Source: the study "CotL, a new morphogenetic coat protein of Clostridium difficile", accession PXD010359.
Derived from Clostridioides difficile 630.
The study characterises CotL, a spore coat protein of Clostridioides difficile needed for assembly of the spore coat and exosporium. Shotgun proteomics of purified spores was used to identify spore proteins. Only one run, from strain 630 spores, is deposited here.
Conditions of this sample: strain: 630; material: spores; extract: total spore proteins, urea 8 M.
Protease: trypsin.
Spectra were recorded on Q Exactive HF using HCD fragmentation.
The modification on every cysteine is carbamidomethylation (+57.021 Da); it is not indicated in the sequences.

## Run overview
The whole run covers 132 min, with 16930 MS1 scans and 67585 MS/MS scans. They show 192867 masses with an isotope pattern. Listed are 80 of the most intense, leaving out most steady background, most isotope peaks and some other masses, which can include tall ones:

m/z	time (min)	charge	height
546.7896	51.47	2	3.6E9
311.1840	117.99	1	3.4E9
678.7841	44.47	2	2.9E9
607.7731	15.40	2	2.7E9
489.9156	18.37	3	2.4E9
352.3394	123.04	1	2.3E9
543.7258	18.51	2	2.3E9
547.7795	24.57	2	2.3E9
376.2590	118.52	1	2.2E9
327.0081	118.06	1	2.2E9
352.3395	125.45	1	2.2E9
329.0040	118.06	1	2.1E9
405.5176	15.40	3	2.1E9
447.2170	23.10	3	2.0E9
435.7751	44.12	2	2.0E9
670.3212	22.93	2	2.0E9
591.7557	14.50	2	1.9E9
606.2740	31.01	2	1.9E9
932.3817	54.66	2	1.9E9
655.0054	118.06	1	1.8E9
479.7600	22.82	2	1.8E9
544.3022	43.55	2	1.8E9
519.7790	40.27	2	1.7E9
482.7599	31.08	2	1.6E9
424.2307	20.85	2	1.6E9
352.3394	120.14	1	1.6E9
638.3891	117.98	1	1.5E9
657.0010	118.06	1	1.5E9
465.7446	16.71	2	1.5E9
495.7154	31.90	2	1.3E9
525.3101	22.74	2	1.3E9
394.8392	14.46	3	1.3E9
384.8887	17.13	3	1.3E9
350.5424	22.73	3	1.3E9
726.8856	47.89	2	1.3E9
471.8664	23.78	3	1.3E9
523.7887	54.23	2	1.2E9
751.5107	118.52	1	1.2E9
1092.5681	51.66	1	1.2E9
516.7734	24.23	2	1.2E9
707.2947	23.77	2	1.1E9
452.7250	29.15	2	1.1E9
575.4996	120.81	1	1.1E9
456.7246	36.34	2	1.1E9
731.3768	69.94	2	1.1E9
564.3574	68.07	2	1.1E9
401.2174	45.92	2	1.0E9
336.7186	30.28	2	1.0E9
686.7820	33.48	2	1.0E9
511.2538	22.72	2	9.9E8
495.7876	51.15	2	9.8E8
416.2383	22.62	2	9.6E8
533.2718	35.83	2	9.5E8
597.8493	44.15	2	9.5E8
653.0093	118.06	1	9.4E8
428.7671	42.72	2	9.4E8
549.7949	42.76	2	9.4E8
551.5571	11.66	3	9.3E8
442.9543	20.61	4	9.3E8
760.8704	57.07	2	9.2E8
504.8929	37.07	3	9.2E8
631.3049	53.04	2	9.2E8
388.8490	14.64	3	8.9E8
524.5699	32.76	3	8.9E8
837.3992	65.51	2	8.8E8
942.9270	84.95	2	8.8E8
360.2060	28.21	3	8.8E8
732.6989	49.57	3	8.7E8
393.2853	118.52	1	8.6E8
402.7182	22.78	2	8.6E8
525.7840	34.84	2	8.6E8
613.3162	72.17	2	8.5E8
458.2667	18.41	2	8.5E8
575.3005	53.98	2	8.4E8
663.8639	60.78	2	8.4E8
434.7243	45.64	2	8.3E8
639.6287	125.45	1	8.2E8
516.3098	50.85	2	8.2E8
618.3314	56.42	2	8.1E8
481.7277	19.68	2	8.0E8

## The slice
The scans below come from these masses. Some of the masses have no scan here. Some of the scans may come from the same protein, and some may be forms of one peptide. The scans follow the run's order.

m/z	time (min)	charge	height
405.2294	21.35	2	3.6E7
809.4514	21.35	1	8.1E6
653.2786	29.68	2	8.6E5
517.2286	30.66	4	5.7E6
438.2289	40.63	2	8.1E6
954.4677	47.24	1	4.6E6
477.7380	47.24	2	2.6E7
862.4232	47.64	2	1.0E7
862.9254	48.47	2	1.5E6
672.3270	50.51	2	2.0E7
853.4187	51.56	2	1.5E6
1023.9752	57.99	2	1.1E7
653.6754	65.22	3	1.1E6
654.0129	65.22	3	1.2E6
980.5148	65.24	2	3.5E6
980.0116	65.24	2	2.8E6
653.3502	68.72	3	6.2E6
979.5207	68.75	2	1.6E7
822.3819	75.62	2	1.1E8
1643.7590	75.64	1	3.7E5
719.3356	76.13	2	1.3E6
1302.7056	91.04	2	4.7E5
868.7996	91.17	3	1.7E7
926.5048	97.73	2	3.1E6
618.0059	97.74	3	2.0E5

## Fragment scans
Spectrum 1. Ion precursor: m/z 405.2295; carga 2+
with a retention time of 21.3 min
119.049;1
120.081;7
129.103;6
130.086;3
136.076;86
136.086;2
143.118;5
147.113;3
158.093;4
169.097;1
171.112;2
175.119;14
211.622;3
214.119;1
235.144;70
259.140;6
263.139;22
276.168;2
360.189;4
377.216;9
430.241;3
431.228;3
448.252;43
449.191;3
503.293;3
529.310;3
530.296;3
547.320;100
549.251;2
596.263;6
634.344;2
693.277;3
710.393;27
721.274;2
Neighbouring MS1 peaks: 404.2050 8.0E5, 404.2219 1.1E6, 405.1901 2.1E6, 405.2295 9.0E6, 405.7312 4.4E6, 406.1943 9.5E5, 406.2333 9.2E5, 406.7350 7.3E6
Rank 1: VYVATTR 99%
Source protein: Spore cortex-lytic enzyme pre-pro-form (sleC, Q188Z5)
Peaks accounted for: y1+ +R at 175.119, y2+ +T at 276.168, y3+ +T at 377.216, y4+ +A at 448.252, y5+ +V at 547.320, y6+ +Y at 710.393, b2+ +VY at 263.139, y1-NH3+ at 158.093, y2-NH3+ at 259.140, y3-NH3+ at 360.189, y4-H2O+ at 430.241, y4-NH3+ at 431.228, y5-H2O+ at 529.310, y5-NH3+ at 530.296, a2+ at 235.144, internal VA-CO at 143.118, internal VA at 171.112, immonium Y at 136.076

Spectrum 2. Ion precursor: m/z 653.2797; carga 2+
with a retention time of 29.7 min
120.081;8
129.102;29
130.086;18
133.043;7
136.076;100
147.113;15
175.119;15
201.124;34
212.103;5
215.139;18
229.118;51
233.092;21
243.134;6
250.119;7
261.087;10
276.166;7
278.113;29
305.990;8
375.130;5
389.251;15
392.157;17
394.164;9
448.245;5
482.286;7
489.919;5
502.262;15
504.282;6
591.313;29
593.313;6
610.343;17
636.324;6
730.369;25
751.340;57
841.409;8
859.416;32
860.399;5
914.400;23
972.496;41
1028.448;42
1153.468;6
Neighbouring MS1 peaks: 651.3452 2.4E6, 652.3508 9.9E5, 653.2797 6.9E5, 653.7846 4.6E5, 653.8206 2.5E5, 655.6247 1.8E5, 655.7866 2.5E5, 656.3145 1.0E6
Rank 1: YNNYCSDITR 99%
Source protein: Xaa-Pro aminopeptidase, M24 family (CD630_24850, Q182H3)
Peaks accounted for: y1+ +R at 175.119, y2+ +T at 276.166, y3+ +I at 389.251, y4+ +D at 504.282, y5+ +S at 591.313, y6+ +C at 751.340, y7+ +Y at 914.400, y8+ +N at 1028.448, b2+ +YN at 278.113, b3+ +N at 392.157, b2-NH3+ at 261.087, b3-NH3+ at 375.130, a2+ at 250.119, internal DI-CO at 201.124, internal IT at 215.139, internal DI at 229.118, immonium C(cam) at 133.043, immonium Y at 136.076

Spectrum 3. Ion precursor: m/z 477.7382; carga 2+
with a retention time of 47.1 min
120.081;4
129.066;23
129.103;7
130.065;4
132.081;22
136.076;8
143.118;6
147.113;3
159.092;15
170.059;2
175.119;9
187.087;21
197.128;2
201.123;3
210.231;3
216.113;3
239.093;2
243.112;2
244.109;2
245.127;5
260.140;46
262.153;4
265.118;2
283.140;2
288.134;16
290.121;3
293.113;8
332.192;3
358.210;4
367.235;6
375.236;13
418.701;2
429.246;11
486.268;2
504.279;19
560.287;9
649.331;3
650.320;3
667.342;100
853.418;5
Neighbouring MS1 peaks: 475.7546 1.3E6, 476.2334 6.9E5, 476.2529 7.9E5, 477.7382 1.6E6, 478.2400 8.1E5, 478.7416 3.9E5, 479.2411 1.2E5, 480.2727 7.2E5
Rank 1: TWYEISR 99%
Source protein: Spore cortex-lytic enzyme pre-pro-form (sleC, Q188Z5)
Peaks accounted for: y1+ +R at 175.119, y2+ +S at 262.153, y3+ +I at 375.236, y4+ +E at 504.279, y5+ +Y at 667.342, y6+ +W at 853.418, b2+ +TW at 288.134, y2-NH3+ at 245.127, y3-NH3+ at 358.210, y4-H2O+ at 486.268, y5-H2O+ at 649.331, y5-NH3+ at 650.320, y6-NH3++ at 418.701, a2+ at 260.140, internal IS at 201.123, internal YE-CO at 265.118, internal YE at 293.113, immonium Y at 136.076, immonium W at 159.092

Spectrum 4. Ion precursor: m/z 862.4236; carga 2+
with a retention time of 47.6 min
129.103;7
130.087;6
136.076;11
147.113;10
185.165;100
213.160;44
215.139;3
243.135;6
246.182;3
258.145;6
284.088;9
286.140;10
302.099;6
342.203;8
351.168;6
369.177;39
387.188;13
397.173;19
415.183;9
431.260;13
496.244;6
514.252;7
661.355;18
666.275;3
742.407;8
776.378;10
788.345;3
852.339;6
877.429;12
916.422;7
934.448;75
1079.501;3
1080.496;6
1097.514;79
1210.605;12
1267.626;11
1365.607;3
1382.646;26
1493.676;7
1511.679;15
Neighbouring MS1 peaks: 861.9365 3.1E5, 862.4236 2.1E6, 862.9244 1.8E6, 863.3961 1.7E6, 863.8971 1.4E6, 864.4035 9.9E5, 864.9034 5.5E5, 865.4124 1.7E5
Rank 1: VIEDGIYGTDTENAVK 99%
Source protein: Spore cortex-lytic enzyme pre-pro-form (sleC, Q188Z5)
Peaks accounted for: y1+ +K at 147.113, y2+ +V at 246.182, y4+ +NA at 431.260, y6+ +TE at 661.355, y7+ +D at 776.378, y8+ +T at 877.429, y9+ +G at 934.448, y10+ +Y at 1097.514, y11+ +I at 1210.605, y12+ +G at 1267.626, y13+ +D at 1382.646, y14+ +E at 1511.679, b2+ +VI at 213.160, b3+ +E at 342.203, b5+ +DG at 514.252, y1-H2O+ at 129.103, y1-NH3+ at 130.087, y10-H2O+ at 1079.501, y10-NH3+ at 1080.496, y14-H2O+ at 1493.676, b5-H2O+ at 496.244, a2+ at 185.165, internal IE-CO at 215.139, internal IE at 243.135, internal EDG-H2O at 284.088, internal DGI at 286.140, internal EDG at 302.099, internal IEDG at 415.183, immonium Y at 136.076

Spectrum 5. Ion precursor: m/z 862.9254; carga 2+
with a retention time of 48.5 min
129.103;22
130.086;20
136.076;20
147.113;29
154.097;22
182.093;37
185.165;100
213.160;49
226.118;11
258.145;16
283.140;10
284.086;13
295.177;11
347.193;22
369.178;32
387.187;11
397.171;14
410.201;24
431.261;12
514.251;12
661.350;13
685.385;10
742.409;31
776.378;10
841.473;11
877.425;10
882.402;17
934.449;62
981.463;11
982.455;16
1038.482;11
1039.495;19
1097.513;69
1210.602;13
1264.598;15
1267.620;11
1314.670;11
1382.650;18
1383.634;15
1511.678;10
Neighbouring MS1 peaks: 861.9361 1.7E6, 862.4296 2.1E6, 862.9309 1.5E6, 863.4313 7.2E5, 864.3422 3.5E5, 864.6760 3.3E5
Rank 1: VIEDGIYGTDTENAVK as its M+1 isotope 99%
Source protein: Spore cortex-lytic enzyme pre-pro-form (sleC, Q188Z5)
Peaks accounted for: y1+ +K at 147.113, y4+ +NAV at 431.261, y6+ +TE at 661.350, y7+ +D at 776.378, y8+ +T at 877.425, y9+ +G at 934.449, y10+ +Y at 1097.513, y11+ +I at 1210.602, y12+ +G at 1267.620, y13+ +D at 1382.650, y14+ +E at 1511.678, b2+ +VI at 213.160, b5+ +EDG at 514.251, y1-H2O+ at 129.103, y1-NH3+ at 130.086, a2+ at 185.165, immonium Y at 136.076

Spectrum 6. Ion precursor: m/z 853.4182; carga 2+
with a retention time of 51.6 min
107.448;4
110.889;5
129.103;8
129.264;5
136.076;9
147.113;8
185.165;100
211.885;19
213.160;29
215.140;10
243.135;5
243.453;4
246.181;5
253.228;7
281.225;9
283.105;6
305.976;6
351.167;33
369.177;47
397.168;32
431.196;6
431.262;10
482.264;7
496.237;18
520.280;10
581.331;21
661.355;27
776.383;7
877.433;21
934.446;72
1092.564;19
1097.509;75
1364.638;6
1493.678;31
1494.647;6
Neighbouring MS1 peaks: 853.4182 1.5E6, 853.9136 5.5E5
Compared with scan 4, the neutral mass is about 18.01 Da lighter. Recurring here: that scan's y1+, y2+, y4+, y6+, y7+, y8+, y9+ and y10+. Shifted by that mass: that scan's b5+ to 496.237, y13+ to 1364.638, y14+ to 1493.678.
Rank 1: VIED[Dehydrated]GIYGTDTENAVK 85%; else another sequence or form 15%
Source protein: Spore cortex-lytic enzyme pre-pro-form (sleC, Q188Z5)
Peaks accounted for: y1+ +K at 147.113, y2+ +V at 246.181, y4+ +NA at 431.262, y6+ +TE at 661.355, y7+ +D at 776.383, y8+ +T at 877.433, y9+ +G at 934.446, y10+ +Y at 1097.509, y13+ +D[Dehydrated]GI at 1364.638, y14+ +E at 1493.678, b2+ +VI at 213.160, b5+ +ED[Dehydrated]G at 496.237, y1-H2O+ at 129.103, a2+ at 185.165, internal IE-CO at 215.140, internal IE at 243.135, internal D[Dehydrated]GIY at 431.196, immonium Y at 136.076

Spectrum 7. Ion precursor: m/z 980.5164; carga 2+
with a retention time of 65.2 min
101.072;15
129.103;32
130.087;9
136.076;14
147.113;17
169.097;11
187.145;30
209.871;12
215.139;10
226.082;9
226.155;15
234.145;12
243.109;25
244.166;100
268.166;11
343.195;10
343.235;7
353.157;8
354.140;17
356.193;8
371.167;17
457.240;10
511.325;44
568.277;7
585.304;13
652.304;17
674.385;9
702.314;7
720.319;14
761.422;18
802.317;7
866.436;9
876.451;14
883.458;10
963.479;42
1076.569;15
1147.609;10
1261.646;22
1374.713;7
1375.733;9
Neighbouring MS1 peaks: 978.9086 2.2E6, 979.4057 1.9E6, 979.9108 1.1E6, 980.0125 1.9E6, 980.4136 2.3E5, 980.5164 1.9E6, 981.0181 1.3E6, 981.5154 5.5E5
Rank 1: TIQNQLNAISN[Deamidated]SYPAVPK as its M+1 isotope 90%
Source protein: Spore cortex-lytic enzyme pre-pro-form (sleC, Q188Z5)
Peaks accounted for: y1+ +K at 147.113, y2+ +P at 244.166, y3+ +V at 343.235, y5+ +PA at 511.325, y6+ +Y at 674.385, y7+ +S at 761.422, y8+ +N[Deamidated] at 876.451, y9+ +S at 963.479, y10+ +I at 1076.569, y11+ +A at 1147.609, y12+ +N at 1261.646, y13+ +L at 1374.713, b2+ +TI at 215.139, b3+ +Q at 343.195, b4+ +N at 457.240, b5+ +Q at 585.304, b8+ +LNA at 883.458, y1-H2O+ at 129.103, y1-NH3+ at 130.087, y2-H2O+ at 226.155, b5-NH3+ at 568.277, b8-NH3+ at 866.436, a2+ at 187.145, internal PA at 169.097, internal QN at 243.109, internal PAV at 268.166, internal IQN at 356.193, internal QNQ at 371.167, immonium Q at 101.072, immonium Y at 136.076

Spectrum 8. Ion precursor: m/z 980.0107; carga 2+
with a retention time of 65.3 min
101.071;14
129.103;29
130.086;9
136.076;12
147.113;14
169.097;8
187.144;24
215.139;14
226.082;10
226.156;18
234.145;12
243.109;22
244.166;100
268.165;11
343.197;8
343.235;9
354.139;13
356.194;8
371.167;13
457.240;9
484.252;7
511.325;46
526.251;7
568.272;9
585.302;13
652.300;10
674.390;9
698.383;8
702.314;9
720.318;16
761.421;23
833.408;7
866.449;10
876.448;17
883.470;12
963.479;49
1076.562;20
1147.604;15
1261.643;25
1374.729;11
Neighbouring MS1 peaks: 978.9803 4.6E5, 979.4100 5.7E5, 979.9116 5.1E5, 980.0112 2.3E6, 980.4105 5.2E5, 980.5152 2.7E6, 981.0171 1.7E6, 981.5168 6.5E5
Rank 1: TIQNQLNAISN[Deamidated]SYPAVPK 99%
Source protein: Spore cortex-lytic enzyme pre-pro-form (sleC, Q188Z5)
Peaks accounted for: y1+ +K at 147.113, y2+ +P at 244.166, y3+ +V at 343.235, y5+ +PA at 511.325, y6+ +Y at 674.390, y7+ +S at 761.421, y8+ +N[Deamidated] at 876.448, y9+ +S at 963.479, y10+ +I at 1076.562, y11+ +A at 1147.604, y12+ +N at 1261.643, y13+ +L at 1374.729, b2+ +TI at 215.139, b3+ +Q at 343.197, b4+ +N at 457.240, b5+ +Q at 585.302, b6+ +L at 698.383, b8+ +NA at 883.470, y1-H2O+ at 129.103, y1-NH3+ at 130.086, y2-H2O+ at 226.156, b5-NH3+ at 568.272, a2+ at 187.144, internal PA at 169.097, internal QN at 243.109, internal PAV at 268.165, internal IQN at 356.194, internal QNQ at 371.167, internal IQNQ at 484.252, immonium Q at 101.071, immonium Y at 136.076

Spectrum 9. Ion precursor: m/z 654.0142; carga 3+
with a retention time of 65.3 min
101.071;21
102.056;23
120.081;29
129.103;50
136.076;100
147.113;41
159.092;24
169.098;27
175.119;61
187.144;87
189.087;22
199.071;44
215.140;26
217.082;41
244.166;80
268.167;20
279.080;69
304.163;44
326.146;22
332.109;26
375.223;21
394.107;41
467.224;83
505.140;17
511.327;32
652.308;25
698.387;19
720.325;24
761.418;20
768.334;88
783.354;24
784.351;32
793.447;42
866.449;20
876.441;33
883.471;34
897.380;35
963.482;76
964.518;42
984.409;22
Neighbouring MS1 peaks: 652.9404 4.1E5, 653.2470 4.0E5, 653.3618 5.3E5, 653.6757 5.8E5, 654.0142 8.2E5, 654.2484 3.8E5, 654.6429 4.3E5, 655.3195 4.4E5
Rank 1: TIQNQLNAISN[Deamidated]SYPAVPK as its M+1 isotope 90%
Source protein: Spore cortex-lytic enzyme pre-pro-form (sleC, Q188Z5)
Peaks accounted for: y1+ +K at 147.113, y2+ +P at 244.166, y5+ +PAV at 511.327, y7+ +SY at 761.418, y8+ +N[Deamidated] at 876.441, y9+ +S at 963.482, b2+ +TI at 215.140, b6+ at 698.387, b8+ +NA at 883.471, y1-H2O+ at 129.103, b8-NH3+ at 866.449, a2+ at 187.144, internal PAV at 268.167, immonium Q at 101.071, immonium Y at 136.076

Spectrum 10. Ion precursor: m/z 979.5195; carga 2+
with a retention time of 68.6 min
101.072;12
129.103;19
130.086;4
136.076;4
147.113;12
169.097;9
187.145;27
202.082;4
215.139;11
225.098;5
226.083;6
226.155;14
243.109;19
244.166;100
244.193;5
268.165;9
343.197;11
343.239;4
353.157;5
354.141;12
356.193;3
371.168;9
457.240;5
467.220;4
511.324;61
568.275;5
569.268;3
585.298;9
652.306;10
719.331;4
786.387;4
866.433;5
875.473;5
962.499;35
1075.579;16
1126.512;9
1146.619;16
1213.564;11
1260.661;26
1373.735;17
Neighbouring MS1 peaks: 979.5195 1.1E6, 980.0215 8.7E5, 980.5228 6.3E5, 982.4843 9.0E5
Compared with scan 8, the neutral mass is about 0.98 Da lighter. The peaks in common include that scan's b2+, b3+, b4+, b5+, y1+, y2+, y3+ and y5+. Moved by the same mass: that scan's y8+ to 875.473, y9+ to 962.499, y10+ to 1075.579, y11+ to 1146.619, y12+ to 1260.661.
Rank 1: TIQNQLNAISNSYPAVPK 99%
Source protein: Spore cortex-lytic enzyme pre-pro-form (sleC, Q188Z5)
Peaks accounted for: y1+ +K at 147.113, y2+ +P at 244.166, y3+ +V at 343.239, y5+ +PA at 511.324, y8+ +NSY at 875.473, y9+ +S at 962.499, y10+ +I at 1075.579, y11+ +A at 1146.619, y12+ +N at 1260.661, y13+ +L at 1373.735, b2+ +TI at 215.139, b3+ +Q at 343.197, b4+ +N at 457.240, b5+ +Q at 585.298, y1-H2O+ at 129.103, y1-NH3+ at 130.086, y2-H2O+ at 226.155, b5-NH3+ at 568.275, b8-NH3+ at 866.433, a2+ at 187.145, internal PA at 169.097, internal SN at 202.082, internal QN at 243.109, internal PAV at 268.165, internal IQN at 356.193, internal QNQ at 371.168, immonium Q at 101.072, immonium Y at 136.076

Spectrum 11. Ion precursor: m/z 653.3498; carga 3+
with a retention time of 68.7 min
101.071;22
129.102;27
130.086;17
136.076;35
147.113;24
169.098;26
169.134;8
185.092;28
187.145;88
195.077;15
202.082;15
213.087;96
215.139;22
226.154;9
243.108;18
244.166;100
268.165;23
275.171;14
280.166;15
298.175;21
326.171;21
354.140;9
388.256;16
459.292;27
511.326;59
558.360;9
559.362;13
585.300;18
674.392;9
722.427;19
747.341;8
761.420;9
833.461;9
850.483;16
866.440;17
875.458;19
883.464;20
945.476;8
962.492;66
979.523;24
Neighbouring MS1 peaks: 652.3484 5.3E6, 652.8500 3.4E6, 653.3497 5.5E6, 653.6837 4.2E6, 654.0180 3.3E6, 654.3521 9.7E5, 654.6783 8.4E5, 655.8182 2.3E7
The same neutral mass as scan 10, in a different charge state and at about the same time. Recurring here: that scan's b2+, b5+, y1+, y2+, y5+, y8+ and y9+.
Rank 1: TIQNQLNAISNSYPAVPK 99%
Source protein: Spore cortex-lytic enzyme pre-pro-form (sleC, Q188Z5)
Peaks accounted for: y1+ +K at 147.113, y2+ +P at 244.166, y5+ +PAV at 511.326, y6+ +Y at 674.392, y7+ +S at 761.420, y8+ +N at 875.458, y9+ +S at 962.492, b2+ +TI at 215.139, b5+ +QNQ at 585.300, b8+ +LNA at 883.464, y1-H2O+ at 129.102, y1-NH3+ at 130.086, y2-H2O+ at 226.154, y9-NH3+ at 945.476, b3-NH3+ at 326.171, b8-NH3+ at 866.440, b9-NH3+ at 979.523, a2+ at 187.145, internal PA at 169.098, internal SN at 202.082, internal QN at 243.108, internal PAV at 268.165, immonium Q at 101.071, immonium Y at 136.076

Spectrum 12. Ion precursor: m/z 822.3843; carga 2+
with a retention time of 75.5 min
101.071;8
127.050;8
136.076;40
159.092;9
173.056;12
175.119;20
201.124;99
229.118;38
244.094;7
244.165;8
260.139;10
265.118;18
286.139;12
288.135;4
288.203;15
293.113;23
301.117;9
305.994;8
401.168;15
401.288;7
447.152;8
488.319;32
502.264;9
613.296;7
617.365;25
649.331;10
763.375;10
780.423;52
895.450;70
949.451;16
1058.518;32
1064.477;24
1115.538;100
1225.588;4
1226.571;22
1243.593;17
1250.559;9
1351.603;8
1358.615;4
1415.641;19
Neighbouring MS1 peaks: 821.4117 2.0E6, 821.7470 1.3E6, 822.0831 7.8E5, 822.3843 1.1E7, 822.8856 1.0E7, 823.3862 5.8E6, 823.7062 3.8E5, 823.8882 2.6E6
Rank 1: DLGDQGYDYESILR 99%
Source protein: Spore cortex-lytic enzyme pre-pro-form (sleC, Q188Z5)
Peaks accounted for: y1+ +R at 175.119, y2+ +L at 288.203, y3+ +I at 401.288, y4+ +S at 488.319, y5+ +E at 617.365, y6+ +Y at 780.423, y7+ +D at 895.450, y8+ +Y at 1058.518, y9+ +G at 1115.538, y10+ +Q at 1243.593, y11+ +D at 1358.615, y12+ +G at 1415.641, b2+ +DL at 229.118, b3+ +G at 286.139, b4+ +D at 401.168, y10-H2O+ at 1225.588, y10-NH3+ at 1226.571, y10-H2O++ at 613.296, a2+ at 201.124, internal GD at 173.056, internal DQ at 244.094, internal YE-CO at 265.118, internal YE at 293.113, internal GDQ at 301.117, immonium Q at 101.071, immonium Y at 136.076

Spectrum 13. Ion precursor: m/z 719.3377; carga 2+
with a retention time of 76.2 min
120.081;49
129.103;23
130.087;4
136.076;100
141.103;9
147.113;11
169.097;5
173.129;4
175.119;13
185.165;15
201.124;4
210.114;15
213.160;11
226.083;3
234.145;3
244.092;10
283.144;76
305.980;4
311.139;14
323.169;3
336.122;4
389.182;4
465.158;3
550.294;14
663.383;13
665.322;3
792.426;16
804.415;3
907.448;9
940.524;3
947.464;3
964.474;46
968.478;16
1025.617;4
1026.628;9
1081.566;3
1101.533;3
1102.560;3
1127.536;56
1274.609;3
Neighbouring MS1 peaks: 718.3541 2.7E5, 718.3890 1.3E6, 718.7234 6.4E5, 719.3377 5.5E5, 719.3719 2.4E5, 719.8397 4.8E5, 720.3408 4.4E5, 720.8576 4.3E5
Rank 1: YFYGDEIVFER 99%
Source protein: Spore cortex-lytic enzyme pre-pro-form (sleC, Q188Z5)
Peaks accounted for: y1+ +R at 175.119, y4+ +VFE at 550.294, y5+ +I at 663.383, y6+ +E at 792.426, y7+ +D at 907.448, y8+ +G at 964.474, y9+ +Y at 1127.536, y10+ +F at 1274.609, b2+ +YF at 311.139, a2+ at 283.144, internal IV-CO at 185.165, internal IV at 213.160, internal YGD at 336.122, immonium F at 120.081, immonium Y at 136.076

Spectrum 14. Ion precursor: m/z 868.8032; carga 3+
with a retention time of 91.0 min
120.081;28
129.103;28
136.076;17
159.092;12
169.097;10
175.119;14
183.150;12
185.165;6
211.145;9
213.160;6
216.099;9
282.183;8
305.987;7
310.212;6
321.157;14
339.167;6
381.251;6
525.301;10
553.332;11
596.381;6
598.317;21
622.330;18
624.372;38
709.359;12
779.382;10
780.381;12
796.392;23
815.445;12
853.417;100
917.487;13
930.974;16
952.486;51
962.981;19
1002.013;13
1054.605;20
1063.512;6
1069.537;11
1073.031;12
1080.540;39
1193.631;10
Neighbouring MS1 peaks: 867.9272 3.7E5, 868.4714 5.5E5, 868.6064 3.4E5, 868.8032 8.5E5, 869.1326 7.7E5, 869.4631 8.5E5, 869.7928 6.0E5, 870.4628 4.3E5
Rank 1: APIVSGVPVSFPGTTLQVGSSGQYVR as its M+1 isotope 99%
Source protein: Spore cortex-lytic enzyme pre-pro-form (sleC, Q188Z5)
Peaks accounted for: y1+ +R at 175.119, y5+ at 622.330, y6+ +S at 709.359, y7+ +S at 796.392, y8+ +G at 853.417, y9+ +V at 952.486, y10+ +Q at 1080.540, y11+ +L at 1193.631, b2+ +AP at 169.097, b3+ +I at 282.183, b4+ +V at 381.251, b6+ +SG at 525.301, b7+ +V at 624.372, b11+ at 1054.605, y10-NH3+ at 1063.512, a7+ at 596.381, internal PI-CO at 183.150, internal IV-CO at 185.165, internal PI at 211.145, internal IV at 213.160, internal PIV at 310.212, internal PIVSGV at 553.332, internal PGTTLQ at 598.317, immonium F at 120.081, immonium Y at 136.076

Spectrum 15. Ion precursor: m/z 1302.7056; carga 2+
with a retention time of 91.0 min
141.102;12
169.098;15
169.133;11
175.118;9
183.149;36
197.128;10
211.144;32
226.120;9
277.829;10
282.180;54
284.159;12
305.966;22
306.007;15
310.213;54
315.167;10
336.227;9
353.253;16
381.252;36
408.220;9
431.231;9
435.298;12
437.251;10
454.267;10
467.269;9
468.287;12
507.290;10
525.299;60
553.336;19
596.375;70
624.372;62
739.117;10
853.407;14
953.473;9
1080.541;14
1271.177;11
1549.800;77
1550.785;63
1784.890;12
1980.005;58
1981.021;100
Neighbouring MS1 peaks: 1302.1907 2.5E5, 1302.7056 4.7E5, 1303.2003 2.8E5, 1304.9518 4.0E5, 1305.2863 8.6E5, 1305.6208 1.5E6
Rank 1: APIVSGVPVSFPGTTLQVGSSGQYVR as its M+1 isotope 90%
Source protein: Spore cortex-lytic enzyme pre-pro-form (sleC, Q188Z5)
Peaks accounted for: y1+ +R at 175.118, y3+ +YV at 437.251, y8+ at 853.407, y10+ +QV at 1080.541, y15+ at 1549.800, y19+ at 1980.005, b2+ +AP at 169.098, b3+ +I at 282.180, b4+ +V at 381.252, b5+ +S at 468.287, b6+ +G at 525.299, b7+ +V at 624.372, b6-H2O+ at 507.290, a2+ at 141.102, a4+ at 353.253, a7+ at 596.375, internal VP-CO at 169.133, internal PI-CO at 183.149, internal VP at 197.128, internal PI at 211.144, internal PVS at 284.159, internal PIV at 310.213, internal PVSF at 431.231, internal PIVSG at 454.267, internal PIVSGV at 553.336, y19+ M+1 at 1981.021

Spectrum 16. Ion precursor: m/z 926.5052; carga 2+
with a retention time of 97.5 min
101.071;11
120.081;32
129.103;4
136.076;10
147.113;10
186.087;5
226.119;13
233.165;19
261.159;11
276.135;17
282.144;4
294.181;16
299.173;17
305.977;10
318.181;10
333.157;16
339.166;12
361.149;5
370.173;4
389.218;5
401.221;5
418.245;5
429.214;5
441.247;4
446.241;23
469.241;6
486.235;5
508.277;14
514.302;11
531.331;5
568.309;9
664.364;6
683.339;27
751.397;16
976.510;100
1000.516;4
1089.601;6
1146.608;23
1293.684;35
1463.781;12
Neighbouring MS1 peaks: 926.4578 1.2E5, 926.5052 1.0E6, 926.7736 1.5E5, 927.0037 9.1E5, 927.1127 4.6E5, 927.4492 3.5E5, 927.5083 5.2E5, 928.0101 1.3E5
Rank 1: IFQGIFGLPQSGVVDFK 99%
Source protein: Spore cortex-lytic enzyme pre-pro-form (sleC, Q188Z5)
Peaks accounted for: y1+ +K at 147.113, y2+ +F at 294.181, y4+ +VD at 508.277, y6+ +GV at 664.364, y7+ +S at 751.397, y9+ +PQ at 976.510, y10+ +L at 1089.601, y11+ +G at 1146.608, y12+ +F at 1293.684, y14+ +GI at 1463.781, b2+ +IF at 261.159, b3+ +Q at 389.218, b4+ +G at 446.241, y1-H2O+ at 129.103, b4-NH3+ at 429.214, a2+ at 233.165, a4+ at 418.245, internal QG at 186.087, internal PQ at 226.119, internal FQ at 276.135, internal QGI at 299.173, internal GIF at 318.181, internal FQG at 333.157, internal PQSG at 370.173, internal PQSGV at 469.241, internal PQSGVV at 568.309, immonium Q at 101.071, immonium F at 120.081

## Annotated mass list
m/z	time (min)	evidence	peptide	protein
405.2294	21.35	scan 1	VYVATTR	sleC
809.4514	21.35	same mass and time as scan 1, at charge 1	VYVATTR	sleC
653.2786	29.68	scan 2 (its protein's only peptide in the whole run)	YNNYCSDITR	Xaa-Pro aminopeptidase, M24 family (Q182H3) (rests on one peptide)
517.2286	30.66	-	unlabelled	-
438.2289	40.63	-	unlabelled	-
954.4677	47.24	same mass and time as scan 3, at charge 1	TWYEISR	sleC
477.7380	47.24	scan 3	TWYEISR	sleC
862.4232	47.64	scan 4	VIEDGIYGTDTENAVK	sleC
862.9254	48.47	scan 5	VIEDGIYGTDTENAVK as its M+1 isotope	sleC
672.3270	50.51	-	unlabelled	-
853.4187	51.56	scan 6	VIED[Dehydrated]GIYGTDTENAVK	sleC
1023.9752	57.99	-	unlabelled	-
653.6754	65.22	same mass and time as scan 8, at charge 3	TIQNQLNAISN[Deamidated]SYPAVPK	sleC
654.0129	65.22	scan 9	TIQNQLNAISN[Deamidated]SYPAVPK as its M+1 isotope	sleC
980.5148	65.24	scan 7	TIQNQLNAISN[Deamidated]SYPAVPK as its M+1 isotope	sleC
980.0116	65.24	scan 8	TIQNQLNAISN[Deamidated]SYPAVPK	sleC
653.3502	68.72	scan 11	TIQNQLNAISNSYPAVPK	sleC
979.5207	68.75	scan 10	TIQNQLNAISNSYPAVPK	sleC
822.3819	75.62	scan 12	DLGDQGYDYESILR	sleC
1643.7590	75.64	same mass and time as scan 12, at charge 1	DLGDQGYDYESILR	sleC
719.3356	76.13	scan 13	YFYGDEIVFER	sleC
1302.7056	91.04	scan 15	APIVSGVPVSFPGTTLQVGSSGQYVR as its M+1 isotope	sleC
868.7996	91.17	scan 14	APIVSGVPVSFPGTTLQVGSSGQYVR as its M+1 isotope	sleC
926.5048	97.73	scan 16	IFQGIFGLPQSGVVDFK	sleC
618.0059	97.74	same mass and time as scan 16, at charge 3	IFQGIFGLPQSGVVDFK	sleC

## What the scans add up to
- Scans 1, 3, 4, 5, 6, 7, 8, 9, 10, 11, 12, 13, 14, 15 and 16: 8 peptides of Spore cortex-lytic enzyme pre-pro-form (sleC, Q188Z5). These scans cover residues 300-415 of its 423 residues.